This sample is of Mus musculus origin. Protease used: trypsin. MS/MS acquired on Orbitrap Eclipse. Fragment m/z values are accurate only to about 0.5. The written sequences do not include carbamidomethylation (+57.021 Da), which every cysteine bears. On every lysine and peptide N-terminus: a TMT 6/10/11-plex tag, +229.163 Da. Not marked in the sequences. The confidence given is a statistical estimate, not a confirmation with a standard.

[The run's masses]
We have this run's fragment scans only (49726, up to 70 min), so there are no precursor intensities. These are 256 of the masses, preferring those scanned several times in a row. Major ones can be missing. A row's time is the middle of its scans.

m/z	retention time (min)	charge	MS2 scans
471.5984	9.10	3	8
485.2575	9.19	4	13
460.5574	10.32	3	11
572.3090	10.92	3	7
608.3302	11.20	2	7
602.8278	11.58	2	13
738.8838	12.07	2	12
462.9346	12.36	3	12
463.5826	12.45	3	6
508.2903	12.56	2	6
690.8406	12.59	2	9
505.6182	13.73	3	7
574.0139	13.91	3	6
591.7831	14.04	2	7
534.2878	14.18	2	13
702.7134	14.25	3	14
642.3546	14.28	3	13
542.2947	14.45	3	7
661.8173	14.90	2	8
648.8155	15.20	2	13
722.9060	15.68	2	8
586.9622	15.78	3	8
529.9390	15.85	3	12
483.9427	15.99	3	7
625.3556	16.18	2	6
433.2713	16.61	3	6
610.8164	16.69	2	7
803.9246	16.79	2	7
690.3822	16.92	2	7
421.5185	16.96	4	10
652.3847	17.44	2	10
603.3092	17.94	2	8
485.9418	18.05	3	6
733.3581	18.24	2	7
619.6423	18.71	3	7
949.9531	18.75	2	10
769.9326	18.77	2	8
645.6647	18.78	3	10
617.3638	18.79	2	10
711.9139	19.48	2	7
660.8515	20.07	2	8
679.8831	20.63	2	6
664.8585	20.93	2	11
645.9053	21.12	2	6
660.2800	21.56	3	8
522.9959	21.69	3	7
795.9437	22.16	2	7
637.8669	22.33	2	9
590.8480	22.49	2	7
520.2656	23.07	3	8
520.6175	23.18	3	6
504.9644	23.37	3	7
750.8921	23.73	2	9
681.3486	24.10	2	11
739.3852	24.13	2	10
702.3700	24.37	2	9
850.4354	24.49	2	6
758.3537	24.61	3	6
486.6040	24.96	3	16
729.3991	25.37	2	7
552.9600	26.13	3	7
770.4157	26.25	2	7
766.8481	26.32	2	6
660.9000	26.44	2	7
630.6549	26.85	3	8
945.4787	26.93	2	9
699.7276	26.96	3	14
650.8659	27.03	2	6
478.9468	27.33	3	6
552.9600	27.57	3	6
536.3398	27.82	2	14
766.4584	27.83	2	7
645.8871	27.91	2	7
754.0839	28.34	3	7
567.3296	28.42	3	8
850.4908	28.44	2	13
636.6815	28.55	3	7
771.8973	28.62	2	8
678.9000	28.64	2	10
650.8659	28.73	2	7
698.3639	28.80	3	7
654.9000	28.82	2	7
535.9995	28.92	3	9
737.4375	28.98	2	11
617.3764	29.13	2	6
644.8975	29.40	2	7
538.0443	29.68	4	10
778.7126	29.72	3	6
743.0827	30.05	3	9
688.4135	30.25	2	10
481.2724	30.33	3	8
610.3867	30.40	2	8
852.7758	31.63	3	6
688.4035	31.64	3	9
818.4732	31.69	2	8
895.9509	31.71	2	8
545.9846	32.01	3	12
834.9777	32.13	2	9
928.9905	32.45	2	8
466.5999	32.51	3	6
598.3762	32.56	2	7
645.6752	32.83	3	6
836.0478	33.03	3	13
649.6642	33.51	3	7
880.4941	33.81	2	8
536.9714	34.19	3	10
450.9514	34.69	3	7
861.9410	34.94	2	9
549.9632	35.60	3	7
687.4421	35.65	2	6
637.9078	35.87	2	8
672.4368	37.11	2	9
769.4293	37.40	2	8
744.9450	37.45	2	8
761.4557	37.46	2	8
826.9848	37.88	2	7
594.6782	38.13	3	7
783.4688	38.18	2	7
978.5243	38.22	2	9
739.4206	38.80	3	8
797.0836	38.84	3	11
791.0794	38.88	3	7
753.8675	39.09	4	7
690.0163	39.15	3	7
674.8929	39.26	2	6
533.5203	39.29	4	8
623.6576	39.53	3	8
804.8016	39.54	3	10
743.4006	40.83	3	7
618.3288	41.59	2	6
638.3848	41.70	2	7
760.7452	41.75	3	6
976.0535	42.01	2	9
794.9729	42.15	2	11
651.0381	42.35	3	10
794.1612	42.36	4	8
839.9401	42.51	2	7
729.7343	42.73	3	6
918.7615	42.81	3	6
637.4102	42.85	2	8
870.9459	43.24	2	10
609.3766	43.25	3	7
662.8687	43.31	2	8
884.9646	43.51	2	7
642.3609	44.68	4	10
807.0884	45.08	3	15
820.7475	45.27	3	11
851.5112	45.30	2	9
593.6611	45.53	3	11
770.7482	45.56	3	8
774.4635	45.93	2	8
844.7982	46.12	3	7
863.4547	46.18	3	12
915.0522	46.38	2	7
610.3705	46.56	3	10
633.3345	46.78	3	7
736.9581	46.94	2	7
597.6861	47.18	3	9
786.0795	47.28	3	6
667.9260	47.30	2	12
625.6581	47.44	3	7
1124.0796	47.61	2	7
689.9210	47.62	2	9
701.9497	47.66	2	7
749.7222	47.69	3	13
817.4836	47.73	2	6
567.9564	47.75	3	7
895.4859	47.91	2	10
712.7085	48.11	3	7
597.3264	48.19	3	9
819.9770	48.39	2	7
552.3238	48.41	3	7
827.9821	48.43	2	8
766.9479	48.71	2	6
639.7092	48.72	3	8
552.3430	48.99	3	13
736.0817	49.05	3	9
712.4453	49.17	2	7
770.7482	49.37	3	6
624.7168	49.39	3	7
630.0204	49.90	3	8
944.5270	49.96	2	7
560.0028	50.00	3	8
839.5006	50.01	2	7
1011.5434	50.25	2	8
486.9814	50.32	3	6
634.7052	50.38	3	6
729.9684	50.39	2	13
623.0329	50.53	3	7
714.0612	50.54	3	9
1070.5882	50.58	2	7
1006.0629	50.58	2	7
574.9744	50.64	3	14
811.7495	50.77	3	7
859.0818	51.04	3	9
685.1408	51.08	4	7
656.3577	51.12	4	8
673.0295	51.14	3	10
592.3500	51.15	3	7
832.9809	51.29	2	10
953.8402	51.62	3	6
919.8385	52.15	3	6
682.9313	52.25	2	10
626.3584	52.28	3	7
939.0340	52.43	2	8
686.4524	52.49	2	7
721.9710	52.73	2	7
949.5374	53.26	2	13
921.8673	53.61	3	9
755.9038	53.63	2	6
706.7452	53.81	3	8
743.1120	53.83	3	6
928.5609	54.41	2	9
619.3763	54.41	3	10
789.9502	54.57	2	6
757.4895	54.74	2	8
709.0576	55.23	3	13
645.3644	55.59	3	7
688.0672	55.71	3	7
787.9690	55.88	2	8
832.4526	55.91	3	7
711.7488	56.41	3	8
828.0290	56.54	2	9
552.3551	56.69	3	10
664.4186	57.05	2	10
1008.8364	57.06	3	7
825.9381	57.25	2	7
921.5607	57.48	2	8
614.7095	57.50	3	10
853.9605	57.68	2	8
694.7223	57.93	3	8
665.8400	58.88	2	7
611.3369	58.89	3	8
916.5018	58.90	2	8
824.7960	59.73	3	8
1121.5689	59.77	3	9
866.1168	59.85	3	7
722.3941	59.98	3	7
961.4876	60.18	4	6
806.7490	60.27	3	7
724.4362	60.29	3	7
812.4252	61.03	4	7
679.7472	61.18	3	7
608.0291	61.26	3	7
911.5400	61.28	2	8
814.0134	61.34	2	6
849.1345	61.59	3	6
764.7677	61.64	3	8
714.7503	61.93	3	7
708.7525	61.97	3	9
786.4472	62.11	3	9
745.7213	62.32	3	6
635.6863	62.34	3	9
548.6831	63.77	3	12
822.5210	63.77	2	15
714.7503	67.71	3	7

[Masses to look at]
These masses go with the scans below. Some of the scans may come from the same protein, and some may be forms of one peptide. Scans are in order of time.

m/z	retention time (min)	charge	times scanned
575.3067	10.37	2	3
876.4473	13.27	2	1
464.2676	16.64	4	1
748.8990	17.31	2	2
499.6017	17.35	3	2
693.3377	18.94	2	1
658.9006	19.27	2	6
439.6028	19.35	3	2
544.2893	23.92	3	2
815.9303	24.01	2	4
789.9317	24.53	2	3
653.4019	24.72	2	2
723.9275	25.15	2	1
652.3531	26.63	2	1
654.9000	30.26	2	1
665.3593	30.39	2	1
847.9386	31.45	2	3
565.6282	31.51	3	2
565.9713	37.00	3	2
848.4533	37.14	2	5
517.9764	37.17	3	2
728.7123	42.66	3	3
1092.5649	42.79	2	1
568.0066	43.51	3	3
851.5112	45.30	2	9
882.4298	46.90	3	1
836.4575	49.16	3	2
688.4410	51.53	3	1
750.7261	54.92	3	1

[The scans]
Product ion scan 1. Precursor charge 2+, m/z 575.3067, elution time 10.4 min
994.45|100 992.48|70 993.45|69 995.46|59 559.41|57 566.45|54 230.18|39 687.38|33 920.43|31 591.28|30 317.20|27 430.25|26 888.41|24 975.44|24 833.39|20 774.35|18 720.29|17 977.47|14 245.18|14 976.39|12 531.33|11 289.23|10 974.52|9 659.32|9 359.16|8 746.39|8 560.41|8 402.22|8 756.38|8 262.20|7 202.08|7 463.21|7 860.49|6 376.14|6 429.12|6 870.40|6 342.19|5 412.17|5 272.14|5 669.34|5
Interpreted peaks: y2 262.20; y3 376.14; y4 463.21; y5 591.28; y6 720.29; y7 833.39; b1 317.20; b2 430.25; b3 559.41; b4 687.38; b5 774.35; b6 888.41; b7 975.44; y2-NH3 245.18; y3-NH3 359.16; b2-H2O 412.17; b4-H2O 669.34; b5-H2O 756.38; b6-H2O 870.40; a1 289.23; a2 402.22; a3 531.33; a5 746.39; a6 860.49; precursor-H2O^2+ 566.45; b3 13C 560.41; b7 13C 976.39
Match: SLEQSNSR
Match probability: 99%

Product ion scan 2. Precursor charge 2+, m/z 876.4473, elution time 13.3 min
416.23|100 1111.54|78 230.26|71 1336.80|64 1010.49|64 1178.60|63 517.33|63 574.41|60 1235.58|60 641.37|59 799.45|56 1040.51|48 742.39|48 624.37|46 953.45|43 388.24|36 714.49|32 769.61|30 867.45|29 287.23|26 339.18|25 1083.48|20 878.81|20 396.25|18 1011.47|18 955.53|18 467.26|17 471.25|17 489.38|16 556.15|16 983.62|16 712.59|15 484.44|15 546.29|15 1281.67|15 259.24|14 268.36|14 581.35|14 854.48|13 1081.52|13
Interpreted peaks: y12 1336.80; b2 416.23; b9 1081.52; y8-NH3 955.53; a2 388.24
Match: DAYSGGSVDLFHVR
Match probability: 55%
Next best: other (45%)

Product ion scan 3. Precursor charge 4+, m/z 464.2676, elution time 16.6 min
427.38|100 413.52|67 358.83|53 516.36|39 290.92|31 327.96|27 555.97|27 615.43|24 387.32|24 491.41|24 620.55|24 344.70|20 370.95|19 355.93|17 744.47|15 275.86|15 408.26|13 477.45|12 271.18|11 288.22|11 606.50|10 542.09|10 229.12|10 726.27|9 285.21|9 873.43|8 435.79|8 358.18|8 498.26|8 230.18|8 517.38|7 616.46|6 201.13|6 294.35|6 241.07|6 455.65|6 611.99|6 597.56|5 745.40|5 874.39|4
Interpreted peaks: y2 288.22; y3 387.32; y4 516.36; y5 615.43; y6 744.47; y7 873.43; b1^2+ 294.35; b2^2+ 358.83; b3^2+ 427.38; b4^2+ 491.41; b5^2+ 555.97; b5^3+ 370.95; b6^2+ 620.55; y2-NH3 271.18; y4-H2O 498.26; y4 13C 517.38; y5 13C 616.46; y6 13C 745.40; y7 13C 874.39
Match: KEHQEEVEVLR
Match probability: 99%

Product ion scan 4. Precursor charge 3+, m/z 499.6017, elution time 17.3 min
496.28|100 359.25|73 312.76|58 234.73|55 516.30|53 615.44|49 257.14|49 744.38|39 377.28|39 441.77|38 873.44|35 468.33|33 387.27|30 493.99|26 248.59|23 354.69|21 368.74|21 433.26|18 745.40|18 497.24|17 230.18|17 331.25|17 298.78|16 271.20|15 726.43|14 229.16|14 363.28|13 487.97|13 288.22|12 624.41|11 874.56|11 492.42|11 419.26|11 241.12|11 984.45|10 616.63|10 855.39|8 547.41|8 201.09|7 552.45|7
Relative to scan 3, this peptide measures about 357.26 Da lighter. Shared peaks include that scan's y2, y3, y4, y5, y6 and y7. Moved by the same mass, divided by the ion's charge: scan 3's b3^2+ to 248.59 (b2^2+ here), b4^2+ to 312.76 (b3^2+ here), b5^2+ to 377.28 (b4^2+ here), b6^2+ to 441.77 (b5^2+ here).
Interpreted peaks: y2 288.22; y3 387.27; y4 516.30; y5 615.44; y6 744.38; y7 873.44; b1 359.25; b2 496.28; b2^2+ 248.59; b3 624.41; b3^2+ 312.76; b4^2+ 377.28; b5^2+ 441.77; y2-NH3 271.20; y6-H2O 726.43; y7-H2O 855.39; y8-NH3 984.45; y8-H2O^2+ 492.42; a1 331.25; a2 468.33; precursor-H2O^3+ 493.99; b2 13C 497.24; y5 13C 616.63; y6 13C 745.40; y7 13C 874.56
Match: EHQEEVEVLR
Match probability: 99%

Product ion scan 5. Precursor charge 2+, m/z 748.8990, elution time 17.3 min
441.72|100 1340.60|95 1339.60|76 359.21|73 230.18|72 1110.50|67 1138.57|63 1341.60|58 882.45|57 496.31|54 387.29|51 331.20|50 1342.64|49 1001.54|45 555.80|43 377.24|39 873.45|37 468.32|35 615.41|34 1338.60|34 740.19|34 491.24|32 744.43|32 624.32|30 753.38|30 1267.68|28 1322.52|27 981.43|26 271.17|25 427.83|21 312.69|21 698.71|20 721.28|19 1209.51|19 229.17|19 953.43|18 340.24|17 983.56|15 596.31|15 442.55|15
The same neutral mass as scan 4, in a different charge state and at about the same time. Shared peaks include scan 4's b1, b2, b3, b5^2+, y3, y5, y6 and y7.
Interpreted peaks: y3 387.29; y5 615.41; y6 744.43; y7 873.45; y8 1001.54; y9 1138.57; b1 359.21; b2 496.31; b3 624.32; b4 753.38; b5 882.45; b5^2+ 441.72; b6 981.43; b6^2+ 491.24; b7 1110.50; b7^2+ 555.80; b8 1209.51; y2-NH3 271.17; y8-H2O 983.56; a1 331.20; a2 468.32; a3 596.31; a6 953.43; precursor-H2O^2+ 740.19
Match: EHQEEVEVLR
Match probability: 99%

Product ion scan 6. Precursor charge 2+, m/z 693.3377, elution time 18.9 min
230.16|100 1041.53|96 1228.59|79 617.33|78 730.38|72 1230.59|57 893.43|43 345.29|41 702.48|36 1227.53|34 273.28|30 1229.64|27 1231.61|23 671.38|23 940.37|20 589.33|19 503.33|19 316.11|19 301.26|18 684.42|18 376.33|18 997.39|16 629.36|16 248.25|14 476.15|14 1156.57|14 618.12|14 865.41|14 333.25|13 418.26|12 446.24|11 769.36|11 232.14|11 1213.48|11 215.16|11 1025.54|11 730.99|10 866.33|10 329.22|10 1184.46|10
Interpreted peaks: y2 232.14; y3 333.25; y6 769.36; y8 940.37; y9 1041.53; b1 345.29; b2 446.24; b3 503.33; b4 617.33; b5 730.38; b6 893.43; y2-NH3 215.16; y3-NH3 316.11; y4-NH3 476.15; y6-H2O^2+ 376.33; y7-H2O 865.41; a2 418.26; a4 589.33; a7 1025.54; precursor-H2O^2+ 684.42
Match: DTGNLYCTGR
Match probability: 99%

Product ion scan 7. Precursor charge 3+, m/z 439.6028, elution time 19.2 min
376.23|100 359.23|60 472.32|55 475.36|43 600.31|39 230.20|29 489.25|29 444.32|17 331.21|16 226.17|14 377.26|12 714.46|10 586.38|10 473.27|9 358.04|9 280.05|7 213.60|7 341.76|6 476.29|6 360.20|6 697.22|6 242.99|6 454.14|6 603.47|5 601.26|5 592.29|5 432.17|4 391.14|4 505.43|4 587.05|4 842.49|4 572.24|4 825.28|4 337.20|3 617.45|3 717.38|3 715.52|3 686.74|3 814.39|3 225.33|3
Interpreted peaks: y1 376.23; y2 475.36; y3 603.47; y4 717.38; b2 472.32; b3 600.31; b4 714.46; b4^2+ 358.04; b5 842.49; y3-NH3 586.38; a1 331.21; a2 444.32; b1 or y4^2+ 359.23; y1 13C 377.26; b2 13C 473.27; y2 13C 476.29; b3 13C 601.26; b4 13C 715.52
Match: ELQNQVK
Match probability: 99%

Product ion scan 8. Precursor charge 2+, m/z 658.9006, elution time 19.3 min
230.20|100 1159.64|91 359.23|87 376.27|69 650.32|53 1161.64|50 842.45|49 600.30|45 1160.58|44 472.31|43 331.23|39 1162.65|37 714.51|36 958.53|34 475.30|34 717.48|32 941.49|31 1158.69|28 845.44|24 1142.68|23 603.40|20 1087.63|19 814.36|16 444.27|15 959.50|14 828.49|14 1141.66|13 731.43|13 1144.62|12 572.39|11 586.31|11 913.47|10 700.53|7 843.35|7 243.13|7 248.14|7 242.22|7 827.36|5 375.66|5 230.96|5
The same neutral mass as scan 7, in a different charge state and at about the same time. Shared peaks include scan 7's b2, b3, b4, b5, y1, y2, y3 and y4.
Interpreted peaks: y1 376.27; y2 475.30; y3 603.40; y4 717.48; y5 845.44; y6 958.53; b1 359.23; b2 472.31; b3 600.30; b4 714.51; b5 842.45; b6 941.49; y3-NH3 586.31; y4-NH3 700.53; y5-H2O 827.36; y5-NH3 828.49; a1 331.23; a2 444.27; a3 572.39; a5 814.36; a6 913.47; precursor-H2O^2+ 650.32; b5 13C 843.35; y6 13C 959.50
Match: ELQNQVK
Match probability: 99%

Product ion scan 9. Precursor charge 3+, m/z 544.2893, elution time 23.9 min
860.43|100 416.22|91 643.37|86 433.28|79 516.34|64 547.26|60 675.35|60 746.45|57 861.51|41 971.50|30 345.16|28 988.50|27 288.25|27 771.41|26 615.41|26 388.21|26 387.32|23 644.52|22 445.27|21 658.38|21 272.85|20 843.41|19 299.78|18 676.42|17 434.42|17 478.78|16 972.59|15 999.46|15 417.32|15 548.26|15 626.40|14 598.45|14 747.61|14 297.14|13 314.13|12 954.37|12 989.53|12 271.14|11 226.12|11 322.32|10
Interpreted peaks: y2 288.25; y3 387.32; y4 547.26; y5 675.35; y6 746.45; y7 860.43; y8 988.50; b1 345.16; b2 416.22; b4 643.37; b4^2+ 322.32; b5 771.41; b7^2+ 478.78; y2-NH3 271.14; y5-NH3 658.38; y7-NH3 843.41; b4-NH3 626.40; a2 388.21; a3 516.34; a4 615.41; b2 13C 417.32; y4 13C 548.26; b4 13C 644.52; y5 13C 676.42; y6 13C 747.61; y7 13C 861.51; y8 13C 989.53
Match: DAQVQNAQCVLR
Match probability: 99%

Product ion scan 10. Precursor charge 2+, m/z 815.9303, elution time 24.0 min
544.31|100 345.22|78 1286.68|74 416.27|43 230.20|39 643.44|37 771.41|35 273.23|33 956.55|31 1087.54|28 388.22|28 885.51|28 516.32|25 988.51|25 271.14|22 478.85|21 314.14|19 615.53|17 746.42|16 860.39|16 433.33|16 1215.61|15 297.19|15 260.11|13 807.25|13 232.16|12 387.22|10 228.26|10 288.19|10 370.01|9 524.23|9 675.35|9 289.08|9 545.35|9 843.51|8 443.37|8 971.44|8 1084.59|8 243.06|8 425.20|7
The same neutral mass as scan 9, at another charge and at about the same time. Recurring here: that scan's b4, b5, y2, y3, y5, y6, y7 and y8.
Interpreted peaks: y2 288.19; y3 387.22; y5 675.35; y6 746.42; y7 860.39; y8 988.51; y9 1087.54; y10 1215.61; y11 1286.68; b1 345.22; b2 416.27; b3 544.31; b4 643.44; b5 771.41; b6 885.51; b7 956.55; b8 1084.59; y2-NH3 271.14; y7-NH3 843.51; y8-NH3 971.44; a2 388.22; a3 516.32; precursor-H2O^2+ 807.25; b3 13C 545.35
Match: DAQVQNAQCVLR
Match probability: 99%

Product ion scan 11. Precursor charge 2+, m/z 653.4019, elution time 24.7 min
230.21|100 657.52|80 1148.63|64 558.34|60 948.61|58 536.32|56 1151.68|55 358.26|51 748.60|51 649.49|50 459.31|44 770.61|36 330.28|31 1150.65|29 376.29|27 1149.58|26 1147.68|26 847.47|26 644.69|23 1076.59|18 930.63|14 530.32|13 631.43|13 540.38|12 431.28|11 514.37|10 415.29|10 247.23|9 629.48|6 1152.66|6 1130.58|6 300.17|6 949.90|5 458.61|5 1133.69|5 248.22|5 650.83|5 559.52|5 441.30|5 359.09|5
Interpreted peaks: y1 376.29; y2 536.32; y3 649.49; y4 748.60; y5 847.47; y6 948.61; b1 358.26; b2 459.31; b3 558.34; b4 657.52; b5 770.61; b6 930.63; y3-H2O 631.43; b2-H2O 441.30; b3-H2O 540.38; a1 330.28; a2 431.28; a3 530.32; a4 629.48; precursor-H2O^2+ 644.69; b1 13C 359.09; b3 13C 559.52
Match: QTVVICK
Match probability: 99%

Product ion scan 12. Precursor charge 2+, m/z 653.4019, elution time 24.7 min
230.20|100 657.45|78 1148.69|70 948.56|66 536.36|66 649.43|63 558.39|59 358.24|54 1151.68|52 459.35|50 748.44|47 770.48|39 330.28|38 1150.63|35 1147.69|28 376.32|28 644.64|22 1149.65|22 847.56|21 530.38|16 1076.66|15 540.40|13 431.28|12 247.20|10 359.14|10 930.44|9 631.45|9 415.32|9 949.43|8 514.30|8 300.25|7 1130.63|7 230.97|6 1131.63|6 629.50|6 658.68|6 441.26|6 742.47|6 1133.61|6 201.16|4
Same precursor as scan 11 and at about the same time. The peaks in common include scan 11's b5, b6, y1, y2, y3, y4, y5 and y6.
Interpreted peaks: y1 376.32; y2 536.36; y3 649.43; y4 748.44; y5 847.56; y6 948.56; b1 358.24; b2 459.35; b3 558.39; b4 657.45; b5 770.48; b6 930.44; y3-H2O 631.45; b2-H2O 441.26; b3-H2O 540.40; a1 330.28; a2 431.28; a3 530.38; a4 629.50; a5 742.47; precursor-H2O^2+ 644.64; b1 13C 359.14; y6 13C 949.43
Match: QTVVICK
Match probability: 99%

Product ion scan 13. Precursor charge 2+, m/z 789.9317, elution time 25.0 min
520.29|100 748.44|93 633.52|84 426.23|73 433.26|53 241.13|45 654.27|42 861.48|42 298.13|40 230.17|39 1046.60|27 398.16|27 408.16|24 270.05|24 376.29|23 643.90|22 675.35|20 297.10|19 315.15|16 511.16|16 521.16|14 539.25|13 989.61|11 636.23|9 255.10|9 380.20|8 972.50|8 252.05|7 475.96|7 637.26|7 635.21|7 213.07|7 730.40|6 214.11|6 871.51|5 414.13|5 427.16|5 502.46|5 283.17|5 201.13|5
Interpreted peaks: y6 633.52; b2 398.16; b3 511.16; b2-H2O 380.20; b6-H2O 871.51
Match: APLSYQGSASRGR
Match probability: 35%
Next best: MDTGPQSLSGK (25%); other (40%)
Another sequence also explains some of the peaks.

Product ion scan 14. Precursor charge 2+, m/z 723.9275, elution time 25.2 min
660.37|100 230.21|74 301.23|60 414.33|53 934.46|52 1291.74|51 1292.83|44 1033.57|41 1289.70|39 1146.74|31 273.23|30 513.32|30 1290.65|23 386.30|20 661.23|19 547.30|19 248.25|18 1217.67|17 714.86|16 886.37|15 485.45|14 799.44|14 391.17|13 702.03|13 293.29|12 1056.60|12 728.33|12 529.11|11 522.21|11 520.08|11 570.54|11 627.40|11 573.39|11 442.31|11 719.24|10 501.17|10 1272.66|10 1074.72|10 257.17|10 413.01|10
Interpreted peaks: y7 719.24; y10 934.46; y11 1033.57; y12 1146.74; b1 301.23; b2 414.33; b3 513.32; b4 570.54; b5 627.40; b6 728.33; b7 799.44; b8 886.37; b10 1074.72; b12 1272.66; y2-NH3 257.17; y4-H2O 442.31; b10-H2O 1056.60; a1 273.23; a2 386.30; a3 485.45; precursor-H2O^2+ 714.86
Match: ALVGGTASTSVVR
Match probability: 99%

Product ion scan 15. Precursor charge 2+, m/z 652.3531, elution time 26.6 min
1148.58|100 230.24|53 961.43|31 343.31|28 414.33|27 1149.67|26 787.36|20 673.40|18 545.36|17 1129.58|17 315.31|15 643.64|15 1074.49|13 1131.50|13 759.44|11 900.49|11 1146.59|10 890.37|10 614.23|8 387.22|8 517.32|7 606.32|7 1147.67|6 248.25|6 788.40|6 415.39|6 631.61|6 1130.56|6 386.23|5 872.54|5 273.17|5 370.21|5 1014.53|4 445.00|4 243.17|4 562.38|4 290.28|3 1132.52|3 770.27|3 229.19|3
Interpreted peaks: y2 290.28; y6 759.44; y7 890.37; y8 961.43; b1 343.31; b2 414.33; b3 545.36; b4 673.40; b5 787.36; b6 900.49; b7 1014.53; b8 1129.58; y2-NH3 273.17; y3-NH3 387.22; y5-NH3 614.23; b5-NH3 770.27; a1 315.31; precursor-H2O^2+ 643.64; b2 13C 415.39; b5 13C 788.40; b8 13C 1130.56
Match: LAMQNLNDR
Match probability: 99%

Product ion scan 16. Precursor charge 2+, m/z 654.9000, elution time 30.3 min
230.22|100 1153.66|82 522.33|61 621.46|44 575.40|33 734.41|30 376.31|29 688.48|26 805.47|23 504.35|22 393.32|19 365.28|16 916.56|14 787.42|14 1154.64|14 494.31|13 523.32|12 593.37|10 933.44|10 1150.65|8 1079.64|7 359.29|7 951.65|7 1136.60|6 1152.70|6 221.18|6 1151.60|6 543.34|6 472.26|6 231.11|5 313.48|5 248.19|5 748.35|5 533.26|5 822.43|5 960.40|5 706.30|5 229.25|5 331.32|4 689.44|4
Interpreted peaks: y1 376.31; y2 504.35; y3 575.40; y4 688.48; y6 916.56; b1 393.32; b2 522.33; b3 621.46; b4 734.41; b5 805.47; b6 933.44; y1-NH3 359.29; a1 365.28; a2 494.31; a3 593.37; y5 or b5-H2O 787.42; b2 13C 523.32; y4 13C 689.44
Match: YEVLAQK
Match probability: 99%

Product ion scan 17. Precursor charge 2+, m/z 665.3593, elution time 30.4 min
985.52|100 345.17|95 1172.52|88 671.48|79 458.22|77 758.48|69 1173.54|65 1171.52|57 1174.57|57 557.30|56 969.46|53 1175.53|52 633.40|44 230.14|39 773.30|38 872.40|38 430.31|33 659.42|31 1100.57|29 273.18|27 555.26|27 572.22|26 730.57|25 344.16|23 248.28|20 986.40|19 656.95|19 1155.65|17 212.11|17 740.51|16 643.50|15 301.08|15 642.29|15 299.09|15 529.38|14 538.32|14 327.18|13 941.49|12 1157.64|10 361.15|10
Interpreted peaks: y2 361.15; y4 572.22; y5 659.42; y6 773.30; y7 872.40; y8 985.52; b1 345.17; b2 458.22; b3 557.30; b4 671.48; b5 758.48; b7 969.46; b8 1155.65; y2-NH3 344.16; y4-NH3 555.26; y5-NH3 642.29; a2 430.31; a3 529.38; a7 941.49; y8 13C 986.40
Match: DLVNSPNWR
Match probability: 99%

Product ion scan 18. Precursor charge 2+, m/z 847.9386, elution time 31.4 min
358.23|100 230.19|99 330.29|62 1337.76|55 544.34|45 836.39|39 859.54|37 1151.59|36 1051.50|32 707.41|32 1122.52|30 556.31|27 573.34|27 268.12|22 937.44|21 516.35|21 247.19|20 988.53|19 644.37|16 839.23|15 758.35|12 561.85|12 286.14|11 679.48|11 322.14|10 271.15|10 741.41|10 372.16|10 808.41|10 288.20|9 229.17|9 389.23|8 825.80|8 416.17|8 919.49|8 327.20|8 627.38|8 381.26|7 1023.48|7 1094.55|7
Interpreted peaks: y2 288.20; y3 389.23; y5 573.34; y6 644.37; y7 758.35; y8 859.54; y9 988.53; y10 1151.59; y11 1337.76; b1 358.23; b2 544.34; b3 707.41; b4 836.39; b5 937.44; b6 1051.50; b7 1122.52; y2-NH3 271.15; y3-NH3 372.16; y5-NH3 556.31; y6-NH3 627.38; y7-NH3 741.41; b5-H2O 919.49; a1 330.29; a2 516.35; a3 679.48; a4 808.41; a6 1023.48; a7 1094.55; precursor-H2O^2+ 839.23
Match: QWYETNAPSTIR
Match probability: 99%

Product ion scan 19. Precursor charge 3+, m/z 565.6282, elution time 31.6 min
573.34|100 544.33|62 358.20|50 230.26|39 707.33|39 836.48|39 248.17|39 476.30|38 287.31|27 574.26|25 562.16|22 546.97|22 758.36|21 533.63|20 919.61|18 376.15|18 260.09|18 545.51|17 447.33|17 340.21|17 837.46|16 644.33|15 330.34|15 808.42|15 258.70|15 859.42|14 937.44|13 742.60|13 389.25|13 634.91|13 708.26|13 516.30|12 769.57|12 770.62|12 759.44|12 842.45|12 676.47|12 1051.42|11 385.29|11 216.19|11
The same neutral mass as scan 18, in a different charge state and at about the same time. Shared peaks include scan 18's b4, b5, b6, y3, y5, y6, y7 and y8.
Interpreted peaks: y3 389.25; y4 476.30; y5 573.34; y5^2+ 287.31; y6 644.33; y7 758.36; y8 859.42; b1 358.20; b2 544.33; b3 707.33; b4 836.48; b5 937.44; b6 1051.42; y8-NH3 842.45; a2 516.30; a4 808.42; b2 13C 545.51; y5 13C 574.26; b3 13C 708.26; y7 13C 759.44; b4 13C 837.46
Match: QWYETNAPSTIR
Match probability: 99%

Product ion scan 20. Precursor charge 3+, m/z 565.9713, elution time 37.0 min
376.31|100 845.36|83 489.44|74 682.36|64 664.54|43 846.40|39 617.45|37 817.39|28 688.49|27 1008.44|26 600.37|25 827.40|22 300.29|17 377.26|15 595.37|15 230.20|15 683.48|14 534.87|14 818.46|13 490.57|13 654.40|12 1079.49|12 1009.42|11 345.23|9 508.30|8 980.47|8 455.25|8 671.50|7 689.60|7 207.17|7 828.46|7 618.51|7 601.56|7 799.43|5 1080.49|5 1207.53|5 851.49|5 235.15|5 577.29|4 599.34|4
Interpreted peaks: y1 376.31; y2 489.44; y3 617.45; y4 688.49; y5 851.49; b1 345.23; b2 508.30; b3 595.37; b4 682.36; b5 845.36; b6 1008.44; b7 1079.49; b8 1207.53; y3-NH3 600.37; y4-NH3 671.50; b3-H2O 577.29; b5-H2O 827.40; a4 654.40; a5 817.39; a6 980.47; y1 13C 377.26; y2 13C 490.57; y3-NH3 13C 601.56; y3 13C 618.51; b4 13C 683.48; y4 13C 689.60; b5-H2O 13C 828.46; b5 13C 846.40; b6 13C 1009.42; b7 13C 1080.49
Match: DYSSYYAQIK
Match probability: 99%

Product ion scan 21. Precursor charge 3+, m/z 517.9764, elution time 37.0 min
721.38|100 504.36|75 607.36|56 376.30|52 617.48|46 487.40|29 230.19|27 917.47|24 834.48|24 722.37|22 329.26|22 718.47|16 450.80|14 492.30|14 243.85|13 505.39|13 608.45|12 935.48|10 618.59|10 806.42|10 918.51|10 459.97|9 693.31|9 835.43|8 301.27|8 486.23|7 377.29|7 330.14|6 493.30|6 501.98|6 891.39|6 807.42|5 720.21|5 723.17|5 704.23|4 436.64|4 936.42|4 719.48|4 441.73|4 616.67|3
Interpreted peaks: y1 376.30; y2 504.36; y3 617.48; y4 718.47; b1 329.26; b2 492.30; b3 607.36; b4 721.38; b5 834.48; b6 935.48; y2-NH3 487.40; b6-H2O 917.47; a1 301.27; y1 13C 377.29; b2 13C 493.30; y2 13C 505.39; b3 13C 608.45; y3 13C 618.59; y4 13C 719.48; b4 13C 722.37; b5 13C 835.43; b6-H2O 13C 918.51; b6 13C 936.42
Match: VYDNLTLQK
Match probability: 99%

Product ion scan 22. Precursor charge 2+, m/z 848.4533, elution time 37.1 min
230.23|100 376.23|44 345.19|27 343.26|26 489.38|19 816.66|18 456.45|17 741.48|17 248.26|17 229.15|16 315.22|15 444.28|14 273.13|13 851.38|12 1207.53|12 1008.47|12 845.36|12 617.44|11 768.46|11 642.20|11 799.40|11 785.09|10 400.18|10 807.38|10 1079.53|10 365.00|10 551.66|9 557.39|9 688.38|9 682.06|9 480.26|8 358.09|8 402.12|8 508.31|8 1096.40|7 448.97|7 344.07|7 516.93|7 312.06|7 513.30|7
The same neutral mass as scan 20, at another charge and at about the same time. Shared peaks include that scan's b6, b7, b8, y1, y2, y3, y4 and y5.
Interpreted peaks: y1 376.23; y2 489.38; y3 617.44; y4 688.38; y5 851.38; b1 345.19; b2 508.31; b5 845.36; b6 1008.47; b7 1079.53; b8 1207.53; a2 480.26
Match: DYSSYYAQIK
Match probability: 99%

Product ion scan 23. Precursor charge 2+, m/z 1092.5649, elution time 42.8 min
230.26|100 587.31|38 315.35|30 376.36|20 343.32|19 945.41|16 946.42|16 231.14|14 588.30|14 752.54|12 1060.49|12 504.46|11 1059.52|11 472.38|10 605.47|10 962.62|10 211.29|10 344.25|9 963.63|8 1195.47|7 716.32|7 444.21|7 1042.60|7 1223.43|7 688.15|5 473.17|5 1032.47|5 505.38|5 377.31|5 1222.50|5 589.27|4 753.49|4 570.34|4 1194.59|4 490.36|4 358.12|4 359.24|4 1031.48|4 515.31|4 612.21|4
Interpreted peaks: y1 376.36; y2 504.46; y3 605.47; y4 752.54; y6 962.62; b1 343.32; b2 472.38; b3 587.31; b4 716.32; b6 945.41; b7 1059.52; b8 1222.50; b3-NH3 570.34; b7-NH3 1042.60; a1 315.35; a2 444.21; a7 1031.48; a8 1194.59; y1 13C 377.31; y2 13C 505.38; b3 13C 588.30; y4 13C 753.49
Match: IEDENDNYPIFTQK
Match probability: 99%

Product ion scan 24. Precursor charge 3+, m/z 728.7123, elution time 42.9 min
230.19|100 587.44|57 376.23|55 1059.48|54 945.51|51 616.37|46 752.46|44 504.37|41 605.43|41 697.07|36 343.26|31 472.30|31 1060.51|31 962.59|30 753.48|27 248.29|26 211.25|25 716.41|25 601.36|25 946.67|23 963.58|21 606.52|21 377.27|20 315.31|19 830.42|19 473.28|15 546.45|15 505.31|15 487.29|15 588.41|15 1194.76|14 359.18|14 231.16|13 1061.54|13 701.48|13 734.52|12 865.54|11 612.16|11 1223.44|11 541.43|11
Same neutral mass as scan 23, at another charge and at about the same time. Shared peaks include scan 23's b4, b6, b7, y1, y2, y3, y4 and y6.
Interpreted peaks: y1 376.23; y2 504.37; y3 605.43; y4 752.46; y5 865.54; y6 962.59; b1 343.26; b2 472.30; b3 587.44; b4 716.41; b5 830.42; b6 945.51; b7 1059.48; y2-NH3 487.29; a1 315.31; y1-NH3 or b4^2+ 359.18; b8^2+ or y8-NH3^2+ 612.16; y2 13C 505.31; y3 13C 606.52; y4 13C 753.48; b6 13C 946.67; y6 13C 963.58; b7 13C 1060.51
Match: IEDENDNYPIFTQK
Match probability: 99%

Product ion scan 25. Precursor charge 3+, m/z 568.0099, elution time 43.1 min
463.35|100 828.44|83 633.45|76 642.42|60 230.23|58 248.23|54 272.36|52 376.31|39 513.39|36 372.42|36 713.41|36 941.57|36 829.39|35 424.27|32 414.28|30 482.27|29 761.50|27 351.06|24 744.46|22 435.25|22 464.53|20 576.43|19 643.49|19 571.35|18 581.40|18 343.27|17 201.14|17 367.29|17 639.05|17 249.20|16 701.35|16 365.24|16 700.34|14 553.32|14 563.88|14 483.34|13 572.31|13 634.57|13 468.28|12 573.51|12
Interpreted peaks: y1 376.31; y2 463.35; y3 576.43; y4 633.45; y5 761.50; b1 343.27; b2 414.28; b3 513.39; b4 642.42; b5 713.41; b6 828.44; b7 941.57; b9^2+ 563.88; y5-NH3 744.46; y2 13C 464.53; y4 13C 634.57; b4 13C 643.49; b6 13C 829.39
Match: IAVEADLQGLSK
Match probability: 99%

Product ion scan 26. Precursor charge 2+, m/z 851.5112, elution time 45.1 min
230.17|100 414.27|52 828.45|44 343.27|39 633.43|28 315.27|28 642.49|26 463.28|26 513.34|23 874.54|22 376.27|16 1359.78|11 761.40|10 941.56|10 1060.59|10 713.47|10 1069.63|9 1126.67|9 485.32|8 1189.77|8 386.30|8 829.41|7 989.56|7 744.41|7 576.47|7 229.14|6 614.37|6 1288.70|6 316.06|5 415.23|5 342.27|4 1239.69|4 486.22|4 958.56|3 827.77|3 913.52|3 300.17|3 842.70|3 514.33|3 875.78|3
The same neutral mass as scan 25, at another charge, but 2 min later. The peaks in common include scan 25's b5, b6, b7, y1, y2, y3, y4 and y5.
Interpreted peaks: y1 376.27; y2 463.28; y3 576.47; y4 633.43; y5 761.40; y6 874.54; y7 989.56; y8 1060.59; y9 1189.77; y10 1288.70; y11 1359.78; b1 343.27; b2 414.27; b3 513.34; b4 642.49; b5 713.47; b6 828.45; b7 941.56; b8 1069.63; b9 1126.67; b10 1239.69; y5-NH3 744.41; a1 315.27; a2 386.30; a3 485.32; a4 614.37; a7 913.52; precursor-H2O^2+ 842.70; b2 13C 415.23; b3 13C 514.33; b6 13C 829.41
Match: IAVEADLQGLSK
Match probability: 99%

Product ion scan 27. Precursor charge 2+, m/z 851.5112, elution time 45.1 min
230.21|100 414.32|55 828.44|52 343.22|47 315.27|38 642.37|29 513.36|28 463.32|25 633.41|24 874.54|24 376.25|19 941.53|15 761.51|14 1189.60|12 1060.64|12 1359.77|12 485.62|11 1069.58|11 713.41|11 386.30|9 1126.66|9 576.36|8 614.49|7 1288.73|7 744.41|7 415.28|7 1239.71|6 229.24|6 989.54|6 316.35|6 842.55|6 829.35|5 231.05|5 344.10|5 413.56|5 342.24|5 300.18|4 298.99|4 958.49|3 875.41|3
The same precursor as scan 26 and at about the same time. The peaks in common include scan 26's y4, y5, y6, y7, y8, y9, y10 and y11.
Interpreted peaks: y1 376.25; y2 463.32; y3 576.36; y4 633.41; y5 761.51; y6 874.54; y7 989.54; y8 1060.64; y9 1189.60; y10 1288.73; y11 1359.77; b1 343.22; b2 414.32; b3 513.36; b4 642.37; b5 713.41; b6 828.44; b7 941.53; b8 1069.58; b9 1126.66; b10 1239.71; y5-NH3 744.41; a1 315.27; a2 386.30; a4 614.49; precursor-H2O^2+ 842.55; b2 13C 415.28; b6 13C 829.35; y6 13C 875.41
Match: IAVEADLQGLSK
Match probability: 99%

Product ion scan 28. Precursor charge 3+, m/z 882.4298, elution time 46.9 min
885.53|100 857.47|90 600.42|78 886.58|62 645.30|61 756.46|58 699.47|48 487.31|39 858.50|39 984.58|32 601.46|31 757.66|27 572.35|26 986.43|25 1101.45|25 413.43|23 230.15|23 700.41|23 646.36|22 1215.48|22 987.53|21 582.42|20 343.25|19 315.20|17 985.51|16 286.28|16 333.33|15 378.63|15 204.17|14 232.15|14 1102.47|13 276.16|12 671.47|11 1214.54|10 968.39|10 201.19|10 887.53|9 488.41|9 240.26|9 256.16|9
Interpreted peaks: y2 276.16; y5 645.30; y7 857.47; y8 986.43; y9 1101.45; y10 1214.54; b1 343.25; b3 487.31; b4 600.42; b5 699.47; b6 756.46; b7 885.53; b8 984.58; y8-H2O 968.39; b4-H2O 582.42; a1 315.20; a4 572.35; a5 671.47; b3 13C 488.41; b4 13C 601.46; y5 13C 646.36; b5 13C 700.41; b6 13C 757.66; y7 13C 858.50; b7 13C 886.58; b8 13C 985.51; y9 13C 1102.47
Match: IGSIVGEVCATDLDEPDTMHTR
Match probability: 99%

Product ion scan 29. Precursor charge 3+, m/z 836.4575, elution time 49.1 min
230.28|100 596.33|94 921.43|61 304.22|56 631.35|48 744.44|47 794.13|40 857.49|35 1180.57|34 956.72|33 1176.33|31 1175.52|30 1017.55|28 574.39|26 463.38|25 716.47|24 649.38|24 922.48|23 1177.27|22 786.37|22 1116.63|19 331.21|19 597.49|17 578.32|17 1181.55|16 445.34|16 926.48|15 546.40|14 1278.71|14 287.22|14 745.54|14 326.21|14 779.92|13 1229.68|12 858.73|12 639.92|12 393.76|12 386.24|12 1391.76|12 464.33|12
Interpreted peaks: y2 304.22; y4 596.33; y7 921.43; y8 1278.71; y8^2+ 639.92; y9 1391.76; b1 331.21; b2 445.34; b3 574.39; b4 631.35; b5 744.44; b6 857.49; b7 1017.55; b8 1116.63; b9 1229.68; b10^2+ 794.13; b13^2+ 956.72; y2-NH3 287.22; y4-H2O 578.32; a3 546.40; a5 716.47; y4 13C 597.49; b5 13C 745.54; y7 13C 922.48
Match: TNEGILCVIKPLDYEER
Match probability: 99%

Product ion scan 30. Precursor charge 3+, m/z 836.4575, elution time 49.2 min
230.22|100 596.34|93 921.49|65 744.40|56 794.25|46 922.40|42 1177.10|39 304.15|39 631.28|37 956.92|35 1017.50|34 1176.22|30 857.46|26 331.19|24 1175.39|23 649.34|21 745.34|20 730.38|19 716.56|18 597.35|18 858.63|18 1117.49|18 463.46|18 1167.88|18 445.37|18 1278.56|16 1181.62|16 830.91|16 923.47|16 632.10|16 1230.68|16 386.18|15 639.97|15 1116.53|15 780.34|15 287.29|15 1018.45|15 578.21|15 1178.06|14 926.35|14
Same precursor as scan 29 and at about the same time. Shared peaks include that scan's b8, b10^2+, b13^2+, y2, y4, y7, y8 and y8^2+.
Interpreted peaks: y2 304.15; y4 596.34; y7 921.49; y8 1278.56; y8^2+ 639.97; b1 331.19; b2 445.37; b4 631.28; b5 744.40; b6 857.46; b7 1017.50; b8 1116.53; b10^2+ 794.25; b13^2+ 956.92; y4-H2O 578.21; y4 13C 597.35; b4 13C 632.10; b5 13C 745.34; b6 13C 858.63; y7 13C 922.40; b7 13C 1018.45
Match: TNEGILCVIKPLDYEER
Match probability: 99%

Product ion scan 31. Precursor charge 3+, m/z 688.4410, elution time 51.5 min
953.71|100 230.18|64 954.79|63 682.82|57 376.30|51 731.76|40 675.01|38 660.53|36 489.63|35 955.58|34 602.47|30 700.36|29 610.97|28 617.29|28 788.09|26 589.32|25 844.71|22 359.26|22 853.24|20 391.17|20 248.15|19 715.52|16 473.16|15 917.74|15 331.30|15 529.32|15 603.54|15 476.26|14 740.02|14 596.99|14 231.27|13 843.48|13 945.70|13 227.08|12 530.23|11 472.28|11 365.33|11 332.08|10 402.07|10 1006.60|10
Interpreted peaks: y1 376.30; y3 602.47; y4 715.52; y5 843.48; y6 1006.60; y8^2+ 740.02; y10^2+ 853.24; b1 359.26; b2 472.28; b4 700.36; b5^2+ 529.32; b6^2+ 610.97; b7^2+ 675.01; b8^2+ 731.76; b10^2+ 844.71; a1 331.30; y3 13C 603.54
Match: ELIDKYQLLIK
Match probability: 99%

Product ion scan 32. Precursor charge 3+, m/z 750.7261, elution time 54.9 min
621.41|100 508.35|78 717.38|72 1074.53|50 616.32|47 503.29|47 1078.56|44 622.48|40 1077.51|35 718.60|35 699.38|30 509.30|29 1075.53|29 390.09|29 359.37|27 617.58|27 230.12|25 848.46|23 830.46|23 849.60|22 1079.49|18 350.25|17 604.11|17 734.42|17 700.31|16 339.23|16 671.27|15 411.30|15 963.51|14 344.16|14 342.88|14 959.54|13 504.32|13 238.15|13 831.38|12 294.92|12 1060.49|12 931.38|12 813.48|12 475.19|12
Interpreted peaks: y5 621.41; y6 734.42; y7 848.46; y8 963.51; y9 1077.51; b1 390.09; b2 503.29; b3 616.32; b4 717.38; b5 830.46; b6 959.54; b7 1074.53; y9-NH3 1060.49; b4-H2O 699.38; a2 475.19; b2 13C 504.32; y5 13C 622.48; b4-H2O 13C 700.31; b7 13C 1075.53
Match: CIITIEDVNDNLPTFTR
Match probability: 99%

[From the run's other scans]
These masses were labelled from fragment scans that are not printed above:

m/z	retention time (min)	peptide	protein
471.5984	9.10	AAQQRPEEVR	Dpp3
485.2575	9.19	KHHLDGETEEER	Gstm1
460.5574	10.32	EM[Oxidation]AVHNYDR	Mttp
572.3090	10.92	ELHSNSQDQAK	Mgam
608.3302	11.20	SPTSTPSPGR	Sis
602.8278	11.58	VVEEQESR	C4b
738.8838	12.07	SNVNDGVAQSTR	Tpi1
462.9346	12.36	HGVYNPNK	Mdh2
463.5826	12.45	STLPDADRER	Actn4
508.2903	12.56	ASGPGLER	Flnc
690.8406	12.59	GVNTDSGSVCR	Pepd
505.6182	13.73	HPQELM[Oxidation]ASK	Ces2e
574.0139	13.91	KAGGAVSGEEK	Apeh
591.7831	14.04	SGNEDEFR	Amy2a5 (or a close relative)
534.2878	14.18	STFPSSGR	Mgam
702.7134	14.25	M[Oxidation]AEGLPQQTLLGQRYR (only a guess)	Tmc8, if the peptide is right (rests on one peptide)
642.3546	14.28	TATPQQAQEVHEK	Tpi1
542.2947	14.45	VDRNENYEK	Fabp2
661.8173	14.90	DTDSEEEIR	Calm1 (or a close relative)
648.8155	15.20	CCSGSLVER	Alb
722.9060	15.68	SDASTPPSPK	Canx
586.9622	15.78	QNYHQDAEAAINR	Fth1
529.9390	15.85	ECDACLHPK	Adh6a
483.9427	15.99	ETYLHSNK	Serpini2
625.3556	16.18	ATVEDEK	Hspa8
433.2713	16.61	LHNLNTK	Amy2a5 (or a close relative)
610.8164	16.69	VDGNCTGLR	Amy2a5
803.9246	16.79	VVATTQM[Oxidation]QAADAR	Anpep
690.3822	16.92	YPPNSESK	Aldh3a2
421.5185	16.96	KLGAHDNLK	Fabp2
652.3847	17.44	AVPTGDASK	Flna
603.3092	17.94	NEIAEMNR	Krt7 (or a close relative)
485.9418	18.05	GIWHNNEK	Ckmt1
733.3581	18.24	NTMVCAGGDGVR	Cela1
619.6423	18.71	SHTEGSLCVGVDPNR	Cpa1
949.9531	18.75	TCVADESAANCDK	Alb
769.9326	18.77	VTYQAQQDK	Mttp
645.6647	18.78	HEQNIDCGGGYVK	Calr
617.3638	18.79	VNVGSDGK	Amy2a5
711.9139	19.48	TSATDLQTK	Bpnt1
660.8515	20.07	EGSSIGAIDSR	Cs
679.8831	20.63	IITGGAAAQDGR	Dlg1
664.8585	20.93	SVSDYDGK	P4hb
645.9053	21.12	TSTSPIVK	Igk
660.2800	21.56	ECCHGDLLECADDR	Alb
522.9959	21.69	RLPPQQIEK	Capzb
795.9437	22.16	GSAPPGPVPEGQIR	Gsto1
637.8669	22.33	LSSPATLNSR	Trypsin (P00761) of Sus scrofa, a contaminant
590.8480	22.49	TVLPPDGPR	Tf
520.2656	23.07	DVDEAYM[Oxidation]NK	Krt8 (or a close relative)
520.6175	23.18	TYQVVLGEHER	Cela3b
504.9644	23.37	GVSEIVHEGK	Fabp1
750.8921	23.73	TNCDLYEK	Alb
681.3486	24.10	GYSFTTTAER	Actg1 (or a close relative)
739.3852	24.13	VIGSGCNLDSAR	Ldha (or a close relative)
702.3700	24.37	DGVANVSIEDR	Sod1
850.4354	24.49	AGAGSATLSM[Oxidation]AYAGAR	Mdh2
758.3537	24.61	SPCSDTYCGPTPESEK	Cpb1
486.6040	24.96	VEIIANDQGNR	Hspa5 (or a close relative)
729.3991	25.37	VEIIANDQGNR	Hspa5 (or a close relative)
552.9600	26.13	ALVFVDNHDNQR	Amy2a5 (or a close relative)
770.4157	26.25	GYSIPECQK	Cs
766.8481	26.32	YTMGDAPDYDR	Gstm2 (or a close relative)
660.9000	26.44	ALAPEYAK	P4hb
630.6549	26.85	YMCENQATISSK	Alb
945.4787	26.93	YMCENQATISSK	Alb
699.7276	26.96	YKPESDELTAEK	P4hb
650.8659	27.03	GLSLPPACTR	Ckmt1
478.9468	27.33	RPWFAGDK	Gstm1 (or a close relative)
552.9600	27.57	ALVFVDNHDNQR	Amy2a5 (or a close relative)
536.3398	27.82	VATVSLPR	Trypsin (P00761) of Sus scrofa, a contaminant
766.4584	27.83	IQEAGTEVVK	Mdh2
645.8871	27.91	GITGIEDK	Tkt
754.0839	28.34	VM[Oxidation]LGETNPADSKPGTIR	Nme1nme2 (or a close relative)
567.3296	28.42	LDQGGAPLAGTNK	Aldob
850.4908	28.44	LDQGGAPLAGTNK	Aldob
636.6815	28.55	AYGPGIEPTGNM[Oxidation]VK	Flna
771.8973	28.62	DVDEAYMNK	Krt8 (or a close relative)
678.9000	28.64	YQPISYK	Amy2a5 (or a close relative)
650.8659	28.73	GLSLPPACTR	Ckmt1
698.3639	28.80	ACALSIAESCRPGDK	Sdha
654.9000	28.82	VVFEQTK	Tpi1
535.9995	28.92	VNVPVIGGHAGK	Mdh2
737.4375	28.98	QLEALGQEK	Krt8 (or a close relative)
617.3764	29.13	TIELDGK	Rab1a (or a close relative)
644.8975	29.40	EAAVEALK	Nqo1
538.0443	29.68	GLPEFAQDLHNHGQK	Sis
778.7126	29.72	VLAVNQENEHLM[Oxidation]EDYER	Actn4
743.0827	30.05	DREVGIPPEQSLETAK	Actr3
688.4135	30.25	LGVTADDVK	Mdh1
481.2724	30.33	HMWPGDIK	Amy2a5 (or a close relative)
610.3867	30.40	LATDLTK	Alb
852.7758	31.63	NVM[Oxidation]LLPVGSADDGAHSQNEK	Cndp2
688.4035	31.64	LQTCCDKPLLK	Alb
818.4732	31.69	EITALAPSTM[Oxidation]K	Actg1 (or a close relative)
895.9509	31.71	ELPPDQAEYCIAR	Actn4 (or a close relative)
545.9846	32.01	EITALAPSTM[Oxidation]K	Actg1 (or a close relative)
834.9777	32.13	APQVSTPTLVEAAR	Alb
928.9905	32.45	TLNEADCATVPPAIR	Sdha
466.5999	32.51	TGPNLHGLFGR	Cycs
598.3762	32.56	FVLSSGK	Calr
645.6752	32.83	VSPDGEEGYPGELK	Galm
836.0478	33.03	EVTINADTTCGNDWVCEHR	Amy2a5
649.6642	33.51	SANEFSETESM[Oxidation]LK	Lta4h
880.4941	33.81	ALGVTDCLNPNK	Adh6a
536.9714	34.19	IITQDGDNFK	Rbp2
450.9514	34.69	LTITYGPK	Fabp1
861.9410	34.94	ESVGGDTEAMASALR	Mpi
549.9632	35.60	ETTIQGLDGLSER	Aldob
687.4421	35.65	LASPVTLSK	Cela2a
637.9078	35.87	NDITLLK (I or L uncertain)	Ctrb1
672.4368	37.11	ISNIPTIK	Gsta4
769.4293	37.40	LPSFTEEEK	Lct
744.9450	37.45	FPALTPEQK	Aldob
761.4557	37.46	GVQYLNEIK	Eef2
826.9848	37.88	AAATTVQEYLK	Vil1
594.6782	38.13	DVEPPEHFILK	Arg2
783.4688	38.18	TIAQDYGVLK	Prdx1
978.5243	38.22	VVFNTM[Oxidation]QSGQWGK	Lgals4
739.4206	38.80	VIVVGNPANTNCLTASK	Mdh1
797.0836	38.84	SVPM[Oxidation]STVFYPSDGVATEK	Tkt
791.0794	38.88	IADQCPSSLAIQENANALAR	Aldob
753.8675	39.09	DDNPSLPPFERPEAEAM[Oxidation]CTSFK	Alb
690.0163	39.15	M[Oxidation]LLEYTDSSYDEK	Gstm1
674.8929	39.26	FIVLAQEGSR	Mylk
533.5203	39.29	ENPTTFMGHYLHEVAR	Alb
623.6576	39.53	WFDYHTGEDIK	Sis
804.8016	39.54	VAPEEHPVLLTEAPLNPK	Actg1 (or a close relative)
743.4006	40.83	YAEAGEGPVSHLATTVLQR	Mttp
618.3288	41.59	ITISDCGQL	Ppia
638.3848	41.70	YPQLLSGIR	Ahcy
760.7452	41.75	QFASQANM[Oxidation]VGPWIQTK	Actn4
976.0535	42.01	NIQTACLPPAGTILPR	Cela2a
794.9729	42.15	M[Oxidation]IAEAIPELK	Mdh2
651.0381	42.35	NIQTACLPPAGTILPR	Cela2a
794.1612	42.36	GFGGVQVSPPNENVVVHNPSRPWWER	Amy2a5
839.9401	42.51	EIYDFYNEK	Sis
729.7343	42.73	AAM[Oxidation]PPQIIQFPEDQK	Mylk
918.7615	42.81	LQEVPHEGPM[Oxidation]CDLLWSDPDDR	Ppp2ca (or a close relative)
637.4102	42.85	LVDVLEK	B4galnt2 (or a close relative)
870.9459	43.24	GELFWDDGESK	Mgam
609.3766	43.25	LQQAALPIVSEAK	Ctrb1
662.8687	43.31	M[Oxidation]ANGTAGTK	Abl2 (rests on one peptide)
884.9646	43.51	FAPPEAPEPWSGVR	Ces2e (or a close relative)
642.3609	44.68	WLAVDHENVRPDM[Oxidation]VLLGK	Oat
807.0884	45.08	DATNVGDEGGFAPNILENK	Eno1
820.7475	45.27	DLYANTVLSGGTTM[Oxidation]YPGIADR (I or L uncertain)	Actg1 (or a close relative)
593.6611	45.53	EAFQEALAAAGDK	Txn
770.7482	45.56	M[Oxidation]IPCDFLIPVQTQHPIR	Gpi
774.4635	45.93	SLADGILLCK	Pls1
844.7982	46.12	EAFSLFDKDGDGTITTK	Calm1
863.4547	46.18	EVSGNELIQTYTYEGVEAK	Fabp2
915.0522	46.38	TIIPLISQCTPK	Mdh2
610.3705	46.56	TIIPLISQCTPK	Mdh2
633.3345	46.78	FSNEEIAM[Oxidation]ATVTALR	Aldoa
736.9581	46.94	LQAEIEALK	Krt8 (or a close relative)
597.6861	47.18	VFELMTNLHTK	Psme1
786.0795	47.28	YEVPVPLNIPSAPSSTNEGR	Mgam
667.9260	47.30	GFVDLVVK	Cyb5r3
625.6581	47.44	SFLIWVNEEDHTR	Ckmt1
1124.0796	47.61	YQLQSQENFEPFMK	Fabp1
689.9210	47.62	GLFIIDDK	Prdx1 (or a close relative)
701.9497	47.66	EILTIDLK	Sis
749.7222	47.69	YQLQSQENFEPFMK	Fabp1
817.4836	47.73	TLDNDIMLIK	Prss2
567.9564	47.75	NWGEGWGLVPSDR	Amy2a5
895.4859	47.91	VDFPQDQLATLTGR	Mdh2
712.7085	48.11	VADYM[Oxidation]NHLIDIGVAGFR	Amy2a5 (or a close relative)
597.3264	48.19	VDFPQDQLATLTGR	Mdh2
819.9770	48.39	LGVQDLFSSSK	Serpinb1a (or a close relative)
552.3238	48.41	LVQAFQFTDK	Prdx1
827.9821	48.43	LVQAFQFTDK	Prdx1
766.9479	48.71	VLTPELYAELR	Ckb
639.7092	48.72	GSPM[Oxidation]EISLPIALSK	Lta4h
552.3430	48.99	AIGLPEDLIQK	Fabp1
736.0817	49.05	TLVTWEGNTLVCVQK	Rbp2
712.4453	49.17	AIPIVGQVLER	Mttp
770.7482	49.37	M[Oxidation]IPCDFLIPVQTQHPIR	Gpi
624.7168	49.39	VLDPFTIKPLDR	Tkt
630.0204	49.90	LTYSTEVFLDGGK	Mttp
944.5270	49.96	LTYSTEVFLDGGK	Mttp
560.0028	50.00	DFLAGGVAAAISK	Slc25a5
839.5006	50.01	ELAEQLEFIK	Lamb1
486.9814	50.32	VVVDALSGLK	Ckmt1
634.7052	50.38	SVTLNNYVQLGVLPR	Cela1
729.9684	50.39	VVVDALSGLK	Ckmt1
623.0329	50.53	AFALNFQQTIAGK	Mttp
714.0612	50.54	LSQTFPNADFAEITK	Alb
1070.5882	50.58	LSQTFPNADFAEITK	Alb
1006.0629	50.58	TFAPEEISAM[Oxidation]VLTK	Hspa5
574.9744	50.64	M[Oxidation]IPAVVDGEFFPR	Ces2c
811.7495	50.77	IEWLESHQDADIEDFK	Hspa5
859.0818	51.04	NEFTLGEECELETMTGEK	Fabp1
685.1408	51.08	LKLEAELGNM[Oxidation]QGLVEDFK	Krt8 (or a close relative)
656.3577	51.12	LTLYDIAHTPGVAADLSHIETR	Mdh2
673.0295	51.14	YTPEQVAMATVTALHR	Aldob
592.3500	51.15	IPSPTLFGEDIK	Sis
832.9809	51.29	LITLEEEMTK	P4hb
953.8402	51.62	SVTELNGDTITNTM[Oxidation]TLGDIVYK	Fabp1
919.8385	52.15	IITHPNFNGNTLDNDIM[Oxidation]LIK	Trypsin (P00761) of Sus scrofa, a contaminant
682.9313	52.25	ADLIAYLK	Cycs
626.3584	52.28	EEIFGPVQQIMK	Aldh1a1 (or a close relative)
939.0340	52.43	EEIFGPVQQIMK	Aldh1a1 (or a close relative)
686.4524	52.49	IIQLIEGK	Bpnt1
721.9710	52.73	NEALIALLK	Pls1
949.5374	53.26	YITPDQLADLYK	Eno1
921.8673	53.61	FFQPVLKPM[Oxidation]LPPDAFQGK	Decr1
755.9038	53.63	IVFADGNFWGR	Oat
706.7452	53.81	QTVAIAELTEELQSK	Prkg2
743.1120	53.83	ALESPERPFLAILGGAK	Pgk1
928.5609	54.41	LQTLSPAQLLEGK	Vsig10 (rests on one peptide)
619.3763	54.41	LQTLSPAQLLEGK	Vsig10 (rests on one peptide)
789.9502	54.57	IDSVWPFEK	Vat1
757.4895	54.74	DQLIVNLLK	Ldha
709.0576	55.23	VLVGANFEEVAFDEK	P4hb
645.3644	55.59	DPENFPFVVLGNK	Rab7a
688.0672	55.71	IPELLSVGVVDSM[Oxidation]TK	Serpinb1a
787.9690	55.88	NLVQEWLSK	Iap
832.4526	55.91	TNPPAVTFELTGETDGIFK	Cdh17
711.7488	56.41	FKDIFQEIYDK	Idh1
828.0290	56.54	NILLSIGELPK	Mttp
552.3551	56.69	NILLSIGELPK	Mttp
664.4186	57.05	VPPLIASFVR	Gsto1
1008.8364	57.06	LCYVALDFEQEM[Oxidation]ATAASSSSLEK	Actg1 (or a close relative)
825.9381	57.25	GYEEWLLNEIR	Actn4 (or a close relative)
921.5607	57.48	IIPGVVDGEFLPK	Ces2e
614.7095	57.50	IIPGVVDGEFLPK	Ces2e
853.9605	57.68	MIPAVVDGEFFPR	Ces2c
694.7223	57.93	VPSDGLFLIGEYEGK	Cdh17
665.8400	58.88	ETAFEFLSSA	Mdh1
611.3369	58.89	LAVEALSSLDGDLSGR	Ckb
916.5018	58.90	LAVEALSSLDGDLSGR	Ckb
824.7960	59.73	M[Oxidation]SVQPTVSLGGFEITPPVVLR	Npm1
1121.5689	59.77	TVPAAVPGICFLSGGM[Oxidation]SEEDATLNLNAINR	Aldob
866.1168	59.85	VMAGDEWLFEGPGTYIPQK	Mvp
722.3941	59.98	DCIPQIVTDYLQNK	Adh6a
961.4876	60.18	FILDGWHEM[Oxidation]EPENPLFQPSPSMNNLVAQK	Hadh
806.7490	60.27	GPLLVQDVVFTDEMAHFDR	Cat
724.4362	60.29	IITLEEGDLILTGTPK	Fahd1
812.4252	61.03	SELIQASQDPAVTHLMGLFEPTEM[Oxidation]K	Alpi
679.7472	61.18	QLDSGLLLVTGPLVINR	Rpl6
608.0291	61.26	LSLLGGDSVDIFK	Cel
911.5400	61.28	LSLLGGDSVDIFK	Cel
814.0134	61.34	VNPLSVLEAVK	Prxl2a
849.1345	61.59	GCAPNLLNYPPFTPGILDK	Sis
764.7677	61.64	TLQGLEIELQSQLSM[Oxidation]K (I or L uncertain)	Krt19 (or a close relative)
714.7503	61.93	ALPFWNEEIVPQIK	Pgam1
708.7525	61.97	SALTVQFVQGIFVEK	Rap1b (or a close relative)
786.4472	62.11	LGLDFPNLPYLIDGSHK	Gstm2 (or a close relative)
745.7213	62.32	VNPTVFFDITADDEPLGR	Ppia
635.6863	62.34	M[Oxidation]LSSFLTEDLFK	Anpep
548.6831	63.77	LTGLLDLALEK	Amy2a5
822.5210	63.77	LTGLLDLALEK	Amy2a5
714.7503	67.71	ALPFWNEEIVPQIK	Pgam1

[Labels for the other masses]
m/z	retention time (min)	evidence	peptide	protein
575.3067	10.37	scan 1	SLEQSNSR	Krt20 (or a close relative)
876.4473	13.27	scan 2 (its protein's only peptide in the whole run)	DAYSGGSVDLFHVR (uncertain)	Psmb11, if the peptide is right (rests on one peptide)
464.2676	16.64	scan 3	KEHQEEVEVLR	Krt20 (or a close relative)
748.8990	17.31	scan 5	EHQEEVEVLR	Krt20 (or a close relative)
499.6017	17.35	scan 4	EHQEEVEVLR	Krt20 (or a close relative)
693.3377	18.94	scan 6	DTGNLYCTGR	Dsc2
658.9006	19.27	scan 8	ELQNQVK	Krt20 (or a close relative)
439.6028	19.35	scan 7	ELQNQVK	Krt20 (or a close relative)
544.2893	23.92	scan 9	DAQVQNAQCVLR	Krt20 (or a close relative)
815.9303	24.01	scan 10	DAQVQNAQCVLR	Krt20 (or a close relative)
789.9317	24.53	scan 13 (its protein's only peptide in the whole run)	APLSYQGSASRGR (only a guess)	Uncharacterized protein (Q9D3X4), if the peptide is right (rests on one peptide)
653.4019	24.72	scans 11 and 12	QTVVICK	Dsc2
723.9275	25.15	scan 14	ALVGGTASTSVVR	Tap2
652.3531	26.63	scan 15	LAMQNLNDR	Krt20 (or a close relative)
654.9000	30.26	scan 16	YEVLAQK	Krt20 (or a close relative)
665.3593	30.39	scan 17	DLVNSPNWR	Dsc2
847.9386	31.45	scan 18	QWYETNAPSTIR	Krt20 (or a close relative)
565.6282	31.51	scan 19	QWYETNAPSTIR	Krt20 (or a close relative)
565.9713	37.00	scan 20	DYSSYYAQIK	Krt20 (or a close relative)
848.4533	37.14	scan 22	DYSSYYAQIK	Krt20 (or a close relative)
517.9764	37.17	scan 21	VYDNLTLQK	Krt20 (or a close relative)
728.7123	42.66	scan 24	IEDENDNYPIFTQK	Dsc2
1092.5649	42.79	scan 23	IEDENDNYPIFTQK	Dsc2
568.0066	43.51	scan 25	IAVEADLQGLSK	Krt20 (or a close relative)
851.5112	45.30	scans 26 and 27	IAVEADLQGLSK	Krt20 (or a close relative)
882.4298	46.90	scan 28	IGSIVGEVCATDLDEPDTMHTR	Dsc2
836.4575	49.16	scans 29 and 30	TNEGILCVIKPLDYEER	Dsc2
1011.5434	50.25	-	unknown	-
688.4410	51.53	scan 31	ELIDKYQLLIK	Dsc2
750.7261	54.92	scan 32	CIITIEDVNDNLPTFTR	Dsc2

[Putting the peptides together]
- Scans 1, 3, 4, 5, 7, 8, 9, 10, 15, 16, 18, 19, 20, 21, 22, 25, 26 and 27: 11 peptides of Keratin, type I cytoskeletal 20 (Krt20, Q9D312). These scans cover residues 79-87, 97-104, 111-151, 174-194, 213-223 and 253-259 of its 431 residues.
- Scans 6, 11, 12, 17, 23, 24, 28, 29, 30, 31 and 32: 8 peptides of Desmocollin-2 (Dsc2, P55292). These scans cover residues 191-200, 233-246, 258-279, 314-324, 341-357, 382-390, 412-428 and 580-586 of its 902 residues.